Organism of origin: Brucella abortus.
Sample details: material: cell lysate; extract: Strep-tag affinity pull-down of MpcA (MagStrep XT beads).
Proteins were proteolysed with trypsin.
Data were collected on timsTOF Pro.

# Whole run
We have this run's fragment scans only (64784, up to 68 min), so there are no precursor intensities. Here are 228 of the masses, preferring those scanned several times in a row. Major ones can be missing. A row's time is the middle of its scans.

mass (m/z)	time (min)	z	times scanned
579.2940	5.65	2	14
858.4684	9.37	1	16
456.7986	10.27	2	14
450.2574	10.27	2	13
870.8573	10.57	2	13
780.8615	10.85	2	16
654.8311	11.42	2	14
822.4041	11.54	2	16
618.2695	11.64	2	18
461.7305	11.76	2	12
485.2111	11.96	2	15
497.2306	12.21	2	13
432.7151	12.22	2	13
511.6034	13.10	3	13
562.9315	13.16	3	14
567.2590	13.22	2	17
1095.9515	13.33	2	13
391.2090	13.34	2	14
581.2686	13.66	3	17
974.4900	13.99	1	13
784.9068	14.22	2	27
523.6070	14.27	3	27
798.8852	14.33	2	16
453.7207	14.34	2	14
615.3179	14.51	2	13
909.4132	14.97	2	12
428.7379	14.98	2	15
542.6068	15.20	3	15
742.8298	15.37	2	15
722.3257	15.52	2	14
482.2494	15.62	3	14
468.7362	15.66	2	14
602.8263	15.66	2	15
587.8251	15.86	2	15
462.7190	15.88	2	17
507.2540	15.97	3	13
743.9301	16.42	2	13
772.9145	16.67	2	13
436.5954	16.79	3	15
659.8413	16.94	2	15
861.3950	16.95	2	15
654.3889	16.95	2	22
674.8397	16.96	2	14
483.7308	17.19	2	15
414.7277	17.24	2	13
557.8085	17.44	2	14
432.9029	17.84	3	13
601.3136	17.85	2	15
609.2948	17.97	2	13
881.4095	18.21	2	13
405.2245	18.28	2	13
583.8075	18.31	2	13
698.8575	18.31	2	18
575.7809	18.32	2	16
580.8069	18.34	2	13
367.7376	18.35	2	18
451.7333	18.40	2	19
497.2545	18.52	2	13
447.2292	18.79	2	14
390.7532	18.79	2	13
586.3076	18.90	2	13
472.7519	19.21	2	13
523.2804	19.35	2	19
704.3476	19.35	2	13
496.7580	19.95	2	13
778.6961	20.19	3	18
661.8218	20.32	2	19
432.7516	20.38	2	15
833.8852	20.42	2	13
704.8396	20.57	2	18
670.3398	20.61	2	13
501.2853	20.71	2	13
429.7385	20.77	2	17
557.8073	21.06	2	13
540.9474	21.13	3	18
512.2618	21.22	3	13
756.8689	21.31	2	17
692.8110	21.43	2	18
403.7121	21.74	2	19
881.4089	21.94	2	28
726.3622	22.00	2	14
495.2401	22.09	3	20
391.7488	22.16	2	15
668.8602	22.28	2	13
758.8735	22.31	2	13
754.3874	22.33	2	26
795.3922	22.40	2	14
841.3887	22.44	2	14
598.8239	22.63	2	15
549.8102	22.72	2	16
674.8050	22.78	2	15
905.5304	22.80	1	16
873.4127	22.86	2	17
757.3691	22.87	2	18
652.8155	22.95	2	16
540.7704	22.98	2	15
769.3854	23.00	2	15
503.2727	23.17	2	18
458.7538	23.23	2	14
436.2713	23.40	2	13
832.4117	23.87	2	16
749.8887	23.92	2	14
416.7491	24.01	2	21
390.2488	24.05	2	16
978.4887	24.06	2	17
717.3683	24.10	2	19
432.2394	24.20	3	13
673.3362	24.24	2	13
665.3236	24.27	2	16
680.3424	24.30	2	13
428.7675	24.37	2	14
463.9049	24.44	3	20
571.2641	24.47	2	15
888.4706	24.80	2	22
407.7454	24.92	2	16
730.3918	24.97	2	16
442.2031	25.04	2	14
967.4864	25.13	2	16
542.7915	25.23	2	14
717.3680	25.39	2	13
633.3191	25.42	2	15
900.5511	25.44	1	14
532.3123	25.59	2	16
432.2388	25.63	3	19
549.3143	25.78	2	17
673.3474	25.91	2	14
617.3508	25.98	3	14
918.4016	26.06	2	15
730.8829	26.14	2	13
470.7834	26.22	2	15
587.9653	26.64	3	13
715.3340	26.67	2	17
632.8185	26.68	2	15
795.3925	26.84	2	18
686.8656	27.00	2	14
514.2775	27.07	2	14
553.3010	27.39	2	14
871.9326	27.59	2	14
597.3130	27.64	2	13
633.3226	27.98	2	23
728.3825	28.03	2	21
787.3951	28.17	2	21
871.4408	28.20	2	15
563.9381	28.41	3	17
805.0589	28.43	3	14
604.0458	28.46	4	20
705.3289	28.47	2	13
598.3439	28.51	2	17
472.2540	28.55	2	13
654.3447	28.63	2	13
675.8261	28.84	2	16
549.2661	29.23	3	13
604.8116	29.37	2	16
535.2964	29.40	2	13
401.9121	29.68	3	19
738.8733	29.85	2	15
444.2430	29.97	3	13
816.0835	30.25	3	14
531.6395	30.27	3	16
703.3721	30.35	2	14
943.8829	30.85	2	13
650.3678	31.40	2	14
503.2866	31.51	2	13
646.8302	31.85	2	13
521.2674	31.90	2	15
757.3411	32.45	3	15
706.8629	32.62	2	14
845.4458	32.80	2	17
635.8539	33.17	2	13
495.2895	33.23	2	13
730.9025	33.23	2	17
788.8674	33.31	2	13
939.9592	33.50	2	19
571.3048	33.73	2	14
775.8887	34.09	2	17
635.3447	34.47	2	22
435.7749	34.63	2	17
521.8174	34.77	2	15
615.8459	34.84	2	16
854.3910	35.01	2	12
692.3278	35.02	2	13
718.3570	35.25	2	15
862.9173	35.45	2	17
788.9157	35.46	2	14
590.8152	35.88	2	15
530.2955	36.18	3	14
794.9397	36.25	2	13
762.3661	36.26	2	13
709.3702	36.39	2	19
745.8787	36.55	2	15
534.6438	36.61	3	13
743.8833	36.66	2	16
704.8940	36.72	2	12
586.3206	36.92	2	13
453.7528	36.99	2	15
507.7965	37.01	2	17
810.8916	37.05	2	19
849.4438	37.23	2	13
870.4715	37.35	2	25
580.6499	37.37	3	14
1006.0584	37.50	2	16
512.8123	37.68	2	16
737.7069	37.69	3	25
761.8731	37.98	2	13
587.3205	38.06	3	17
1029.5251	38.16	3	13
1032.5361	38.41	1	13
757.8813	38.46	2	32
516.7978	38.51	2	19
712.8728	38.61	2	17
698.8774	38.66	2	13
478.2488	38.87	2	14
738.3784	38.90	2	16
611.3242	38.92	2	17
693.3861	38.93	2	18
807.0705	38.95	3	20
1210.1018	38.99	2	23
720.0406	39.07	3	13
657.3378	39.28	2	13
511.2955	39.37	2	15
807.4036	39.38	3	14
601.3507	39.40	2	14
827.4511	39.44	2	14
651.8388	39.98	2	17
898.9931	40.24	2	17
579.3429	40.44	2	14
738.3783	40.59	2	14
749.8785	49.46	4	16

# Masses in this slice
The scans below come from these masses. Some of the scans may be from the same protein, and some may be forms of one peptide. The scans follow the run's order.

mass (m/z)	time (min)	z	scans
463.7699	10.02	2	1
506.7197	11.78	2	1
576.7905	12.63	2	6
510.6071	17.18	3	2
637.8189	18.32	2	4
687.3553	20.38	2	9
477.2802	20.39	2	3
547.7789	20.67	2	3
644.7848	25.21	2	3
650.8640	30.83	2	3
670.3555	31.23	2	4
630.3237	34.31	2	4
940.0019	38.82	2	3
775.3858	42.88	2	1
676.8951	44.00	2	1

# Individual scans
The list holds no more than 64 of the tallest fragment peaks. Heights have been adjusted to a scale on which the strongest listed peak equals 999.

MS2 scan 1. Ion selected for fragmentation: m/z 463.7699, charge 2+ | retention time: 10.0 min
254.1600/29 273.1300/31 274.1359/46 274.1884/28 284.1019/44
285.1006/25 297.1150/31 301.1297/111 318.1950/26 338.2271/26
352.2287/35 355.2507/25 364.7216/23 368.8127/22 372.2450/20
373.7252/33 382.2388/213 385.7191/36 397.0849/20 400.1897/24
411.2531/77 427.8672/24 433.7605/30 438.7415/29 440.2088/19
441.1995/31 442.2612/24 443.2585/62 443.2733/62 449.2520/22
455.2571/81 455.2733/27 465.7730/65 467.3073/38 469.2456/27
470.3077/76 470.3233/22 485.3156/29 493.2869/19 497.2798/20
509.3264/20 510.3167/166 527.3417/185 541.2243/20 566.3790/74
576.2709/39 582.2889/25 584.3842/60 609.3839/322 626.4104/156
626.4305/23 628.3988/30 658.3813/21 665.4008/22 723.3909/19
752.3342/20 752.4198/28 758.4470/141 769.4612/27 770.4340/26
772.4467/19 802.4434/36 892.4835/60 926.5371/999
Assigned peaks: 254.1600 -> y2-H2O; 301.1297 -> b2; 373.7252 -> y6-NH3(2+); 382.2388 -> y6(2+); 455.2571 -> prec-NH3(2+); 510.3167 -> y4-NH3; 527.3417 -> y4; 609.3839 -> y5-NH3; 626.4104 -> y5; 752.4198 -> b6; 926.5371 -> prec
Matches:
1) YHVVRPR, probability 0.70
2) anything else, probability 0.30
Protein: Diaminopimelate decarboxylase (lysA, Q57AS1), if the peptide is right

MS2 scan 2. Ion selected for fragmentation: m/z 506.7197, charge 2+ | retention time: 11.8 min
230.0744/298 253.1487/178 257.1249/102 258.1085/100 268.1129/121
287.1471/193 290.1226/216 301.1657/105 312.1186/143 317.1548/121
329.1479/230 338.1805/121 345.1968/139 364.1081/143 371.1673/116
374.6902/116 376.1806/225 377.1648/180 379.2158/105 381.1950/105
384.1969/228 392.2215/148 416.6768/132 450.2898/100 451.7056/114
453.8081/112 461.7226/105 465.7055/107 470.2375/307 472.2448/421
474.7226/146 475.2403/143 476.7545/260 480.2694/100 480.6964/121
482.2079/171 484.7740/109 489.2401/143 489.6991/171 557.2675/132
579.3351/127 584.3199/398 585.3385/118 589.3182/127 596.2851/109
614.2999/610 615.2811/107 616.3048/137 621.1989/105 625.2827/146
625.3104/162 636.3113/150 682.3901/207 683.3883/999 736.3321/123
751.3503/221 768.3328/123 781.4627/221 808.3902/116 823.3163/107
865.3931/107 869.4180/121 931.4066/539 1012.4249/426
Assigned peaks: 338.1805 -> y2; 376.1806 -> y5(2+); 596.2851 -> y4-H2O; 614.2999 -> y4; 751.3503 -> y5; 865.3931 -> y6; 1012.4249 -> prec
Matches:
1) M[+15.9949]NHFEYR, probability 0.90
Protein: Diaminopimelate decarboxylase (lysA, Q57AS1)

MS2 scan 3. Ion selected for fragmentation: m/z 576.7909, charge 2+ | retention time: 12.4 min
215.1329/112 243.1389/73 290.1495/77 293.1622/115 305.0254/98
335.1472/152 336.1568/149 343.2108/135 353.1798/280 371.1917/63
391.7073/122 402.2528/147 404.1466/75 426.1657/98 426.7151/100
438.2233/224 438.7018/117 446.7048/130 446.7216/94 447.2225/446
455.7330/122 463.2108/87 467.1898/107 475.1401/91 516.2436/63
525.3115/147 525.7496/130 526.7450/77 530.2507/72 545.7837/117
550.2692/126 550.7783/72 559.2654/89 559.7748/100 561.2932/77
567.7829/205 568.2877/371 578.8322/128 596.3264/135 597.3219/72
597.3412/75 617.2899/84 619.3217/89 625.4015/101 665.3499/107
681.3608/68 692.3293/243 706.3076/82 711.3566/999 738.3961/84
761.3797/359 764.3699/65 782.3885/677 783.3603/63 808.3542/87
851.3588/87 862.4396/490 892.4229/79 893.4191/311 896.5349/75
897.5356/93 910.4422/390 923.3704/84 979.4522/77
Assigned peaks: 290.1495 -> y5-NH3(2+); 353.1798 -> b3-H2O; 371.1917 -> b3; 402.2528 -> y3; 446.7216 -> y8-H2O(2+); 447.2225 -> y8-NH3(2+); 455.7330 -> y8(2+); 567.7829 -> prec-H2O(2+); 568.2877 -> prec-NH3(2+); 596.3264 -> y5; 711.3566 -> y6; 764.3699 -> y7-H2O; 782.3885 -> y7; 892.4229 -> y8-H2O; 893.4191 -> y8-NH3; 910.4422 -> y8
Matches:
1) ELQADGHNIR, probability 0.99
Protein: Diaminopimelate decarboxylase (lysA, Q57AS1)

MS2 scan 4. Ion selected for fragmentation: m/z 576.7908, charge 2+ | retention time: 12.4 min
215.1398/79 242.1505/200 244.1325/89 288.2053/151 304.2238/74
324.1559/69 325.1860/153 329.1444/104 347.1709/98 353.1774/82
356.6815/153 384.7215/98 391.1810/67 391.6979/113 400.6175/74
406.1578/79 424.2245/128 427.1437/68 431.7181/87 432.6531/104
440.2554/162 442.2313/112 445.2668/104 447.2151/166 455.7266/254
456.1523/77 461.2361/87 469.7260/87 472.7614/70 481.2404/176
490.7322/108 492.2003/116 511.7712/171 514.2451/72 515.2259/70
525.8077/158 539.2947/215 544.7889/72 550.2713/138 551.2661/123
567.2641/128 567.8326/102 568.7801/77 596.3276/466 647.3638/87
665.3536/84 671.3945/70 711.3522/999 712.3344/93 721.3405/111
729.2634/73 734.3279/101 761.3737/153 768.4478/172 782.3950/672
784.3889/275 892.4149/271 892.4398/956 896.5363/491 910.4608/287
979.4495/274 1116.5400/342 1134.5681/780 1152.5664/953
The same precursor as scan 3 and at about the same time. Recurring here: scan 3's y5, y6, y7, y8 and y8(2+).
Assigned peaks: 215.1398 -> a2; 288.2053 -> y2; 347.1709 -> y6-H2O(2+); 353.1774 -> b3-H2O; 391.6979 -> y7(2+); 424.2245 -> b4-H2O; 442.2313 -> b4; 447.2151 -> y8-NH3(2+); 455.7266 -> y8(2+); 539.2947 -> y4; 596.3276 -> y5; 711.3522 -> y6; 782.3950 -> y7; 892.4398 -> y8-H2O; 910.4608 -> y8
Matches:
1) ELQADGHNIR, probability 0.99
Protein: Diaminopimelate decarboxylase (lysA, Q57AS1)

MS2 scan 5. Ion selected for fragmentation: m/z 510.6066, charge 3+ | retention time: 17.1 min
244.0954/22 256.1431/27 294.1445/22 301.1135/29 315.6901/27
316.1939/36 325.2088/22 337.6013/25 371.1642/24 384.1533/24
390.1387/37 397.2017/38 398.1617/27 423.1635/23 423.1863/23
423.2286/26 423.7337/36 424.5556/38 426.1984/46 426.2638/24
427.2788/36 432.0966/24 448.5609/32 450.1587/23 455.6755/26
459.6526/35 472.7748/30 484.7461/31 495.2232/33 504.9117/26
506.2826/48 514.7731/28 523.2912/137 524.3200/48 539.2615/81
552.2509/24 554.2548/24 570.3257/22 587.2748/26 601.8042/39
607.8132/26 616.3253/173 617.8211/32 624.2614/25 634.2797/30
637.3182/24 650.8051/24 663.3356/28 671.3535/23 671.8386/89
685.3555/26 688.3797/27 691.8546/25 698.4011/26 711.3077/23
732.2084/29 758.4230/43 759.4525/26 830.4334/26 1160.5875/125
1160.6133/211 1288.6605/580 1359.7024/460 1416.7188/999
Assigned peaks: 244.0954 -> internal GAD; 315.6901 -> y5(2+); 423.2286 -> y7(2+); 427.2788 -> y3-NH3; 472.7748 -> y8(2+); 514.7731 -> y9-NH3(2+); 523.2912 -> y9(2+); 607.8132 -> y11-NH3(2+); 616.3253 -> y11(2+); 671.3535 -> y13-H2O(2+); 671.8386 -> y13-NH3(2+); 685.3555 -> b8; 758.4230 -> y6; 1160.6133 -> y10; 1288.6605 -> y12; 1359.7024 -> y13; 1416.7188 -> y14
Matches:
1) LGAGADTVSQGEIRR, probability 0.99
Protein: Diaminopimelate decarboxylase (lysA, Q57AS1)

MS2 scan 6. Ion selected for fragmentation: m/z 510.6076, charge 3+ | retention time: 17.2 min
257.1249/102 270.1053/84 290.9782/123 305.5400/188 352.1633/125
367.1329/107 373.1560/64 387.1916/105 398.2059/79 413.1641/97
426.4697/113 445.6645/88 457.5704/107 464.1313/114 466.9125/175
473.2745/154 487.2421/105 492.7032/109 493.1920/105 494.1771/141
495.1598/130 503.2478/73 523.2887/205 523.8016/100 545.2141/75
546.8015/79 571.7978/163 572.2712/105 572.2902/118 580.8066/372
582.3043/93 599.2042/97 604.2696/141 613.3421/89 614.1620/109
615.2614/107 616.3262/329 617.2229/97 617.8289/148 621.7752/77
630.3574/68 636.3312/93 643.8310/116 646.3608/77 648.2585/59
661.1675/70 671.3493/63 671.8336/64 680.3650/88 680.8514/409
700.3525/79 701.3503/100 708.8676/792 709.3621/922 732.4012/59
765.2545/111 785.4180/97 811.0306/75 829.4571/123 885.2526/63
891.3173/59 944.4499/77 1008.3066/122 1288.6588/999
Same precursor as scan 5 and at about the same time. Recurring here: scan 5's y9(2+), y11(2+) and y12.
Assigned peaks: 257.1249 -> internal GAGA; 387.1916 -> internal ADTV; 523.2887 -> y9(2+); 571.7978 -> y10-H2O(2+); 572.2902 -> y10-NH3(2+); 580.8066 -> y10(2+); 613.3421 -> y5-NH3; 616.3262 -> y11(2+); 630.3574 -> y5; 636.3312 -> y12-NH3(2+); 671.3493 -> y13-H2O(2+); 671.8336 -> y13-NH3(2+); 680.3650 -> y13(2+); 700.3525 -> y14-NH3(2+); 708.8676 -> y14(2+); 1288.6588 -> y12
Matches:
1) LGAGADTVSQGEIRR, probability 0.99
Protein: Diaminopimelate decarboxylase (lysA, Q57AS1)

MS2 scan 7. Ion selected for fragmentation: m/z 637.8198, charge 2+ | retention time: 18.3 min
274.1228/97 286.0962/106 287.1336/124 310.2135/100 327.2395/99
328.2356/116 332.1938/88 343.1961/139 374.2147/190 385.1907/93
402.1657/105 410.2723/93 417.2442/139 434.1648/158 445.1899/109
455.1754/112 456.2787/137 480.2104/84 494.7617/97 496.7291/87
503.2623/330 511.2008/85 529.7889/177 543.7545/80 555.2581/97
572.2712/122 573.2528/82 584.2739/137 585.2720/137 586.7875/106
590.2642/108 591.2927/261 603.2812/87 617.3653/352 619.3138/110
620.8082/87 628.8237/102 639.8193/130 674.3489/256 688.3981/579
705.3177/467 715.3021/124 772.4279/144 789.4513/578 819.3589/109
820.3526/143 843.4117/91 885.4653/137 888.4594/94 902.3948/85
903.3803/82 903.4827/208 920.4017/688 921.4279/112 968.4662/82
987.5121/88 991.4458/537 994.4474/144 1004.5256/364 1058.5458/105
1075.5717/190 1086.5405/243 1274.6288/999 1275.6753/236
Assigned peaks: 287.1336 -> y6-NH3(2+); 343.1961 -> internal GIAT; 374.2147 -> y4; 456.2787 -> b5; 503.2623 -> y5; 543.7545 -> y11-H2O(2+); 572.2712 -> y6-H2O; 628.8237 -> prec-H2O(2+); 705.3177 -> y7; 819.3589 -> y8; 902.3948 -> y9-H2O; 903.3803 -> y9-NH3; 920.4017 -> y9; 991.4458 -> y10; 1274.6288 -> prec
Matches:
1) LGIATNDSEAGAR, probability 0.99
Protein: phosphoglycolate phosphatase (BruAb1_0313, Q57F71)

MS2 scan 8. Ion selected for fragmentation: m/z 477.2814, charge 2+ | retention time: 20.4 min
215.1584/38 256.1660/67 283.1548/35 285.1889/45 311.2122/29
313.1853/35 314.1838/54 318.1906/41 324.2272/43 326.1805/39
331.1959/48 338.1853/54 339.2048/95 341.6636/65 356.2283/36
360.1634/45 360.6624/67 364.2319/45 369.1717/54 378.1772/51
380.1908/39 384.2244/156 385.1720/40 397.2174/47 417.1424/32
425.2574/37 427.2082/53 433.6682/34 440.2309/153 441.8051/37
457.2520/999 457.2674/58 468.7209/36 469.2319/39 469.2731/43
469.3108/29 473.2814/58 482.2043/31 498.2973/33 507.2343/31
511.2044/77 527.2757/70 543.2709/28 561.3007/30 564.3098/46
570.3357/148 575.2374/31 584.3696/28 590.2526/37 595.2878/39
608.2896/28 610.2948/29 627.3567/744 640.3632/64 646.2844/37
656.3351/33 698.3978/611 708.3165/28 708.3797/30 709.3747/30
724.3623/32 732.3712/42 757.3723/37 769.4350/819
Assigned peaks: 256.1660 -> b3; 313.1853 -> internal LAAG; 314.1838 -> y6(2+); 339.2048 -> internal AGIP; 356.2283 -> a5; 384.2244 -> b5; 440.2309 -> y4-NH3; 457.2520 -> y4; 570.3357 -> y5; 627.3567 -> y6; 698.3978 -> y7; 769.4350 -> y8
Matches:
1) ALAAGIPANR, probability 0.99
Protein: Diaminopimelate decarboxylase (lysA, Q57AS1)

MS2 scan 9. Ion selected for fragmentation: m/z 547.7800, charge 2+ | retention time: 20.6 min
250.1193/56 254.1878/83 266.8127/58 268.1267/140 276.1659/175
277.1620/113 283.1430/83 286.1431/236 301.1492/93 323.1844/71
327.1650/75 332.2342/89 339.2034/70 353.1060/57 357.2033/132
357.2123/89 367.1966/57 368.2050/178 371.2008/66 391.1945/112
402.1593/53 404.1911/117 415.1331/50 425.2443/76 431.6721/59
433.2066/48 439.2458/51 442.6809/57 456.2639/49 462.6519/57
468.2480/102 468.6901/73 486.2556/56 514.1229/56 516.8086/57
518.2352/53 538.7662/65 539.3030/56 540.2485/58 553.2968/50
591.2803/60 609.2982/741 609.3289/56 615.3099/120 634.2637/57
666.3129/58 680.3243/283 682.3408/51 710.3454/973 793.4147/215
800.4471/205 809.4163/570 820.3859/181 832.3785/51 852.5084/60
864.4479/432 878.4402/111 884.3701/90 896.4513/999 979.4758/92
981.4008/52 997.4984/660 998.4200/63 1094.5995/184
Assigned peaks: none made
Matches: not identified

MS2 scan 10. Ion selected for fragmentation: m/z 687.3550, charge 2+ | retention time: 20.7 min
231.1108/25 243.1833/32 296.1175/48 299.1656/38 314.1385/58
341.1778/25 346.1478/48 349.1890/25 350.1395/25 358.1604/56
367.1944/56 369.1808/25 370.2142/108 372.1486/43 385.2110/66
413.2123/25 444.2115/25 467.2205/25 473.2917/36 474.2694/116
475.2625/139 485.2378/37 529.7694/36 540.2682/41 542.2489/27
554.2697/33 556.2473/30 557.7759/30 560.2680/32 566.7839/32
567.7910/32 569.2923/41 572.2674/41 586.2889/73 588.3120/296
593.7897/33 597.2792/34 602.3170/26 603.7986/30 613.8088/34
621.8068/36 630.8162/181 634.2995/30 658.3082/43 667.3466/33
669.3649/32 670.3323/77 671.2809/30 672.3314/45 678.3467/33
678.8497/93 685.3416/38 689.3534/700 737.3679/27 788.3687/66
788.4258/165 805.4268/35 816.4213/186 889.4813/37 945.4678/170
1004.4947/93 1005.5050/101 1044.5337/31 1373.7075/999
Relative to scan 5, the neutral mass is about 156.10 Da lighter. Shared peaks include scan 5's b8. Moved by the same mass: scan 5's y6 to 602.3170 (y5 here), y10 to 1004.4947 (y9 here).
Assigned peaks: 299.1656 -> b4; 370.2142 -> b5; 467.2205 -> b6-H2O; 474.2694 -> y4; 485.2378 -> b6; 529.7694 -> y10-NH3(2+); 557.7759 -> y11-H2O(2+); 566.7839 -> y11(2+); 586.2889 -> b7; 593.7897 -> y12-NH3(2+); 602.3170 -> y5; 621.8068 -> y13-H2O(2+); 630.8162 -> y13(2+); 667.3466 -> b8-H2O; 672.3314 -> y6-NH3; 678.3467 -> prec-H2O(2+); 678.8497 -> prec-NH3(2+); 685.3416 -> b8; 689.3534 -> y6; 788.4258 -> y7; 889.4813 -> y8; 1004.4947 -> y9; 1005.5050 -> y9 isotope; 1373.7075 -> prec
Matches:
1) LGAGADTVSQGEIR, probability 0.99
Protein: Diaminopimelate decarboxylase (lysA, Q57AS1)

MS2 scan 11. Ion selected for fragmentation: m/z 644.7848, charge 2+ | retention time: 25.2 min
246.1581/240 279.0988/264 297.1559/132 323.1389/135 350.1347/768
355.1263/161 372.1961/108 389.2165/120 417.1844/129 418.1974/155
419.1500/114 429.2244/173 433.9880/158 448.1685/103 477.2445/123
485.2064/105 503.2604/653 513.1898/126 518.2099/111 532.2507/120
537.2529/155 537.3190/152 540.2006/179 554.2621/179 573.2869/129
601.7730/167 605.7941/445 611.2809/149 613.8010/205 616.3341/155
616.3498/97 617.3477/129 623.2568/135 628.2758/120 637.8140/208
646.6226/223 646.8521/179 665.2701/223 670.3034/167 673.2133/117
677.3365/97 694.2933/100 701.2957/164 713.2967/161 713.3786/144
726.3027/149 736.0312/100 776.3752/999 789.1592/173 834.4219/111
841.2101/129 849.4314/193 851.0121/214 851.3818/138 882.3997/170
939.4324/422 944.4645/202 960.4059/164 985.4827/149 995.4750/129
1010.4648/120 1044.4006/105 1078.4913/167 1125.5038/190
Assigned peaks: 246.1581 -> y2; 279.0988 -> b2; 350.1347 -> b3; 485.2064 -> a4; 503.2604 -> y5; 513.1898 -> b4; 616.3341 -> y6; 776.3752 -> y7; 939.4324 -> y8; 1010.4648 -> y9; 1125.5038 -> y10
Matches:
1) YDAYC[+57.0215]IAEGAR, probability 0.99
Protein: phosphoglycolate phosphatase (BruAb1_0313, Q57F71)

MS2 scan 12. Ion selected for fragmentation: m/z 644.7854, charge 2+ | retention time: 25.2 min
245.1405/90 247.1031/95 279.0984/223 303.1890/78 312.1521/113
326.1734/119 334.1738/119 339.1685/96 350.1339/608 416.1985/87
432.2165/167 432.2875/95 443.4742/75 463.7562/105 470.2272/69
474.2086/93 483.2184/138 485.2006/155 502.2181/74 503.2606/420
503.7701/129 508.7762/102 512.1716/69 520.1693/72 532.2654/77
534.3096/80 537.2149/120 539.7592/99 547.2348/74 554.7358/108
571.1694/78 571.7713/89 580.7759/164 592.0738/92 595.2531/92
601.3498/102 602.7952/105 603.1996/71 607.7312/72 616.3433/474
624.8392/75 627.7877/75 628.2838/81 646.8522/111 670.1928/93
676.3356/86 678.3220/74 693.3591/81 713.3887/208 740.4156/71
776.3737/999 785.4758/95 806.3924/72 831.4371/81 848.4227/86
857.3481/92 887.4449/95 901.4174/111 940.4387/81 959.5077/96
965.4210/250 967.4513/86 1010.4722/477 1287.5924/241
Same precursor as scan 11 and at about the same time. Shared peaks include scan 11's b2, b3, y5, y6, y7 and y9.
Assigned peaks: 279.0984 -> b2; 350.1339 -> b3; 432.2165 -> y4; 470.2272 -> y8(2+); 503.2606 -> y5; 554.7358 -> y10-NH3(2+); 616.3433 -> y6; 776.3737 -> y7; 857.3481 -> b7; 1010.4722 -> y9
Matches:
1) YDAYC[+57.0215]IAEGAR, probability 0.99
Protein: phosphoglycolate phosphatase (BruAb1_0313, Q57F71)

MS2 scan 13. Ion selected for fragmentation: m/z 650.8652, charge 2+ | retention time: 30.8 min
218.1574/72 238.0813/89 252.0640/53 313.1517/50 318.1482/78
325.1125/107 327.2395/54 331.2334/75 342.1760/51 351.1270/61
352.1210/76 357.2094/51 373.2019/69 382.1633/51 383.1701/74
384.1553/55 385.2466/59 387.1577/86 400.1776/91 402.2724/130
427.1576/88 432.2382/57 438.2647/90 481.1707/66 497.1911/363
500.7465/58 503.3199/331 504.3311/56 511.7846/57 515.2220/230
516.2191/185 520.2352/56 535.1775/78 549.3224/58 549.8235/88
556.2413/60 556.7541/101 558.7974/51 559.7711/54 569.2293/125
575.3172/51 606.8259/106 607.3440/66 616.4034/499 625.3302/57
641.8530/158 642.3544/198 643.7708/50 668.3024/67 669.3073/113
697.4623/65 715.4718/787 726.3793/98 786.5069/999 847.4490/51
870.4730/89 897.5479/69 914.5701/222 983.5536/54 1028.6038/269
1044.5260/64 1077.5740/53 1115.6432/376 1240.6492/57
Assigned peaks: 331.2334 -> y3; 385.2466 -> y4-NH3; 387.1577 -> b4; 402.2724 -> y4; 503.3199 -> y5; 515.2220 -> b5; 549.3224 -> y11-H2O(2+); 569.2293 -> b6-NH3; 606.8259 -> y12-NH3(2+); 616.4034 -> y6; 641.8530 -> prec-H2O(2+); 642.3544 -> prec-NH3(2+); 668.3024 -> b7-NH3; 697.4623 -> y7-H2O; 715.4718 -> y7; 786.5069 -> y8; 897.5479 -> y9-NH3; 914.5701 -> y9; 1028.6038 -> y10; 1115.6432 -> y11
Matches:
1) ANSNQAVLTALAK, probability 0.99
Protein: Diaminopimelate decarboxylase (lysA, Q57AS1)

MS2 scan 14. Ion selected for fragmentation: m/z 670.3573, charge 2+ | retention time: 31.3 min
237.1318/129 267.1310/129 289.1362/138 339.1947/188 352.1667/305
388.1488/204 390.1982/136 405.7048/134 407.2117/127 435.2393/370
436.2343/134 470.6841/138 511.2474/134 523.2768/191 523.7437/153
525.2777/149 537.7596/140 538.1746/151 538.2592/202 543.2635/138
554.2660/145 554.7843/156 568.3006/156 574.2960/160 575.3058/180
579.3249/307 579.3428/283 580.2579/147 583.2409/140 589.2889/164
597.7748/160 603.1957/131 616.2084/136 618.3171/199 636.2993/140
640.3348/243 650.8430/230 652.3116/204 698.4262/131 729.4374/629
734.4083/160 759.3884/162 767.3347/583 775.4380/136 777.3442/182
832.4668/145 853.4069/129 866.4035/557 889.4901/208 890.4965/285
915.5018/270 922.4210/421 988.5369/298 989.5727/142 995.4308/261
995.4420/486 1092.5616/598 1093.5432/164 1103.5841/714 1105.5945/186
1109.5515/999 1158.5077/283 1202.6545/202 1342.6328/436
Assigned peaks: 237.1318 -> b2; 352.1667 -> b3; 435.2393 -> y3; 574.2960 -> b12-H2O(2+); 775.4380 -> y7; 832.4668 -> y8; 889.4901 -> y9; 1103.5841 -> y11; 1202.6545 -> y12
Matches:
1) HVDVGGGLGIPYR, probability 0.99
Protein: Diaminopimelate decarboxylase (lysA, Q57AS1)

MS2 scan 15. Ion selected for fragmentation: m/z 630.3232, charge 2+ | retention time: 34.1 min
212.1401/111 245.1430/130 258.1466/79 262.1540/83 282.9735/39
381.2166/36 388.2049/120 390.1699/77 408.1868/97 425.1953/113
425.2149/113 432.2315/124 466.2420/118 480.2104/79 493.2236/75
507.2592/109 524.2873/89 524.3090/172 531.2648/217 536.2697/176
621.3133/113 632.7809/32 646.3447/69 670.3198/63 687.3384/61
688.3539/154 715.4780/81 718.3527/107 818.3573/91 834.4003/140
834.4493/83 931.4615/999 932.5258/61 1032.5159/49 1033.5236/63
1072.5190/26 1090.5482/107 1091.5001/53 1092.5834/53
Assigned peaks: 258.1466 -> internal VGT; 262.1540 -> y2; 408.1868 -> y3-NH3; 425.2149 -> y3; 466.2420 -> y7(2+); 507.2592 -> y4-NH3; 524.2873 -> y4; 536.2697 -> y9-H2O(2+); 621.3133 -> prec-H2O(2+); 670.3198 -> y5-NH3; 687.3384 -> y5; 718.3527 -> b7-H2O; 834.4003 -> y6; 931.4615 -> y7; 1032.5159 -> y8; 1033.5236 -> y8 isotope; 1072.5190 -> y9-NH3
Matches:
1) AVGTPFYVYSR, probability 0.99
Protein: Diaminopimelate decarboxylase (lysA, Q57AS1)

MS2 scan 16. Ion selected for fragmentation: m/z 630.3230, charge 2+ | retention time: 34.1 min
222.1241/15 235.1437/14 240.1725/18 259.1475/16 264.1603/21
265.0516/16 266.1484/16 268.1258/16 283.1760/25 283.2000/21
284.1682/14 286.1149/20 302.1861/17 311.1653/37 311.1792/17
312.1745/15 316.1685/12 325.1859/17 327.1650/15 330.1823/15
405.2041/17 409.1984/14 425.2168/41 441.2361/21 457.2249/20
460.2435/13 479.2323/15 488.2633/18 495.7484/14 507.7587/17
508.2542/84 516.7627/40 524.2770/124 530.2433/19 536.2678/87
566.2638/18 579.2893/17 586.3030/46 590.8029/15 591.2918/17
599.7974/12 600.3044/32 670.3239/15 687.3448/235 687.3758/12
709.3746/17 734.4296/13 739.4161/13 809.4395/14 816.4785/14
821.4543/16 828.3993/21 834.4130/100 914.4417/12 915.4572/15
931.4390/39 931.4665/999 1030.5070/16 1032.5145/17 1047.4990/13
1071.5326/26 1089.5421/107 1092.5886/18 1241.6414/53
Same precursor as scan 15 and at about the same time. Shared peaks include scan 15's y3, y4, y5, y6, y7 and y8.
Assigned peaks: 311.1653 -> b4-H2O; 409.1984 -> y6-NH3(2+); 425.2168 -> y3; 457.2249 -> y7-H2O(2+); 507.7587 -> y8-H2O(2+); 508.2542 -> y8-NH3(2+); 516.7627 -> y8(2+); 524.2770 -> y4; 536.2678 -> y9-H2O(2+); 670.3239 -> y5-NH3; 687.3448 -> y5; 834.4130 -> y6; 914.4417 -> y7-NH3; 931.4665 -> y7; 1032.5145 -> y8; 1071.5326 -> y9-H2O; 1089.5421 -> y9
Matches:
1) AVGTPFYVYSR, probability 0.99
Protein: Diaminopimelate decarboxylase (lysA, Q57AS1)

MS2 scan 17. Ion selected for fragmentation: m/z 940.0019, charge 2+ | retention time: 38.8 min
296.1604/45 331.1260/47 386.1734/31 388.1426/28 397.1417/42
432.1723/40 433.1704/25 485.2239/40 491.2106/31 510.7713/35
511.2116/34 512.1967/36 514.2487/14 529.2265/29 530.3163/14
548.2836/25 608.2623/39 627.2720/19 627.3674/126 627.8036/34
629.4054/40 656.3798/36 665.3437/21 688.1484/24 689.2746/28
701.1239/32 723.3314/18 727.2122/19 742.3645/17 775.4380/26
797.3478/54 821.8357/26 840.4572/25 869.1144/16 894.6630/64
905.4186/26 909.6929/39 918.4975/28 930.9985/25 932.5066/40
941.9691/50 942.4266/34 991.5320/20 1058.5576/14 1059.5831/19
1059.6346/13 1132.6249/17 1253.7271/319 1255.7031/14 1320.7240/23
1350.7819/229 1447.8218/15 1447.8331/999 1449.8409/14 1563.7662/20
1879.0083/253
Assigned peaks: 296.1604 -> internal TPP; 331.1260 -> b3; 432.1723 -> b4; 511.2116 -> b5-H2O; 512.1967 -> b5-NH3; 529.2265 -> b5; 530.3163 -> y10(2+); 627.3674 -> y12(2+); 629.4054 -> y6; 723.3314 -> b7; 775.4380 -> y7-NH3; 930.9985 -> prec-H2O(2+); 1253.7271 -> y12; 1350.7819 -> y13; 1447.8331 -> y14; 1879.0083 -> prec
Matches:
1) TDNTPPPPPVAYAQIVAK, probability 0.90
Protein: Diaminopimelate decarboxylase (lysA, Q57AS1)

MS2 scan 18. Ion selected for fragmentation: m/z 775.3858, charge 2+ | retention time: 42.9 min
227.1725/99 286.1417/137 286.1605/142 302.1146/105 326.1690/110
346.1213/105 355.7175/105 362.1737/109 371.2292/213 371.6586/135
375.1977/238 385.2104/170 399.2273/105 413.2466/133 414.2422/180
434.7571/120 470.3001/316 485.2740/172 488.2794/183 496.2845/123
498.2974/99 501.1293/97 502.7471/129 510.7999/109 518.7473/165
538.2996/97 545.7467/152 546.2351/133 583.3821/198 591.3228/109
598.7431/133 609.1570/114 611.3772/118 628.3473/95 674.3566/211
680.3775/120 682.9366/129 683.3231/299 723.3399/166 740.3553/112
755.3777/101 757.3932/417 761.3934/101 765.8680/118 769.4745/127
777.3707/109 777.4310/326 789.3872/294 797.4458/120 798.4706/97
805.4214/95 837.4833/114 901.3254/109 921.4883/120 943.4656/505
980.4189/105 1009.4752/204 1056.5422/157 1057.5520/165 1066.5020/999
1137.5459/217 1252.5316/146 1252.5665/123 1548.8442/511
Assigned peaks: 375.1977 -> y3; 413.2466 -> b4; 488.2794 -> y4; 674.3566 -> y5; 683.3231 -> y12(2+); 761.3934 -> b8; 789.3872 -> y6; 1009.4752 -> y8; 1066.5020 -> y9; 1137.5459 -> y10; 1252.5665 -> y11
Matches:
1) ALLDAGGYDWLAER, probability 0.99
Protein: phosphoglycolate phosphatase (BruAb1_0313, Q57F71)

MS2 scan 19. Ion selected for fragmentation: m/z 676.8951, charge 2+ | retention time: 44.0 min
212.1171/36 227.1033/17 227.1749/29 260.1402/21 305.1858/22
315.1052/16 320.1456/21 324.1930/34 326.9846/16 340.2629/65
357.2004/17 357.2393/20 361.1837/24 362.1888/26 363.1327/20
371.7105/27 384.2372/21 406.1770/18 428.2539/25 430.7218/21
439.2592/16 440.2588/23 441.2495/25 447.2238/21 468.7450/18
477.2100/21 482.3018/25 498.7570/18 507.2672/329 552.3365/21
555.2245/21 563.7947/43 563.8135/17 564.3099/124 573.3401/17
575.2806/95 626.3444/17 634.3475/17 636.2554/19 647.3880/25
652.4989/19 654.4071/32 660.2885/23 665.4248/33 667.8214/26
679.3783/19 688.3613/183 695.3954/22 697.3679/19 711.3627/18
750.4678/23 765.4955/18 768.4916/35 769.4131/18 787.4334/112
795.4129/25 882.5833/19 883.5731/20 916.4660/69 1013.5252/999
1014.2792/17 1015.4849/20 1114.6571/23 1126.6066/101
Assigned peaks: 227.1033 -> internal PE; 227.1749 -> b2; 340.2629 -> b3; 361.1837 -> y3; 439.2592 -> internal IPEV; 498.7570 -> y9-NH3(2+); 507.2672 -> y9(2+); 563.8135 -> y10(2+); 575.2806 -> y5; 665.4248 -> b6; 688.3613 -> y6; 769.4131 -> y7-H2O; 787.4334 -> y7; 916.4660 -> y8; 1013.5252 -> y9; 1126.6066 -> y10
Matches:
1) LLIPEVLVDGER, probability 0.99
Protein: Diaminopimelate decarboxylase (lysA, Q57AS1)

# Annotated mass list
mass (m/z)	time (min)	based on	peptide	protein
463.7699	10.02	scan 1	YHVVRPR (uncertain)	lysA, if the peptide is right
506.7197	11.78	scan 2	M[+15.9949]NHFEYR	lysA
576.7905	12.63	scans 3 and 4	ELQADGHNIR	lysA
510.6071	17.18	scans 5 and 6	LGAGADTVSQGEIRR	lysA
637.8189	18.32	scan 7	LGIATNDSEAGAR	phosphoglycolate phosphatase (Q57F71)
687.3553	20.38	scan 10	LGAGADTVSQGEIR	lysA
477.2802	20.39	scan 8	ALAAGIPANR	lysA
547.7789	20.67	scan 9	unlabelled	-
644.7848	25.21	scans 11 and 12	YDAYC[+57.0215]IAEGAR	phosphoglycolate phosphatase (Q57F71)
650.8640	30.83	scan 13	ANSNQAVLTALAK	lysA
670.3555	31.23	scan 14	HVDVGGGLGIPYR	lysA
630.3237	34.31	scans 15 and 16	AVGTPFYVYSR	lysA
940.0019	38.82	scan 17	TDNTPPPPPVAYAQIVAK	lysA
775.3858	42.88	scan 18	ALLDAGGYDWLAER	phosphoglycolate phosphatase (Q57F71)
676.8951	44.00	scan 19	LLIPEVLVDGER	lysA

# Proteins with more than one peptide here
- Scans 2, 3, 4, 5, 6, 8, 10, 13, 14, 15, 16, 17 and 19: 10 peptides of Diaminopimelate decarboxylase (lysA, Q57AS1). These scans cover residues 1-7, 24-34, 61-98, 223-263 and 387-398 of its 421 residues. Scan 1 may belong here too.
- Scans 7, 11, 12 and 18: 3 peptides of phosphoglycolate phosphatase (BruAb1_0313, Q57F71). These scans cover residues 51-64, 99-109 and 131-143 of its 248 residues.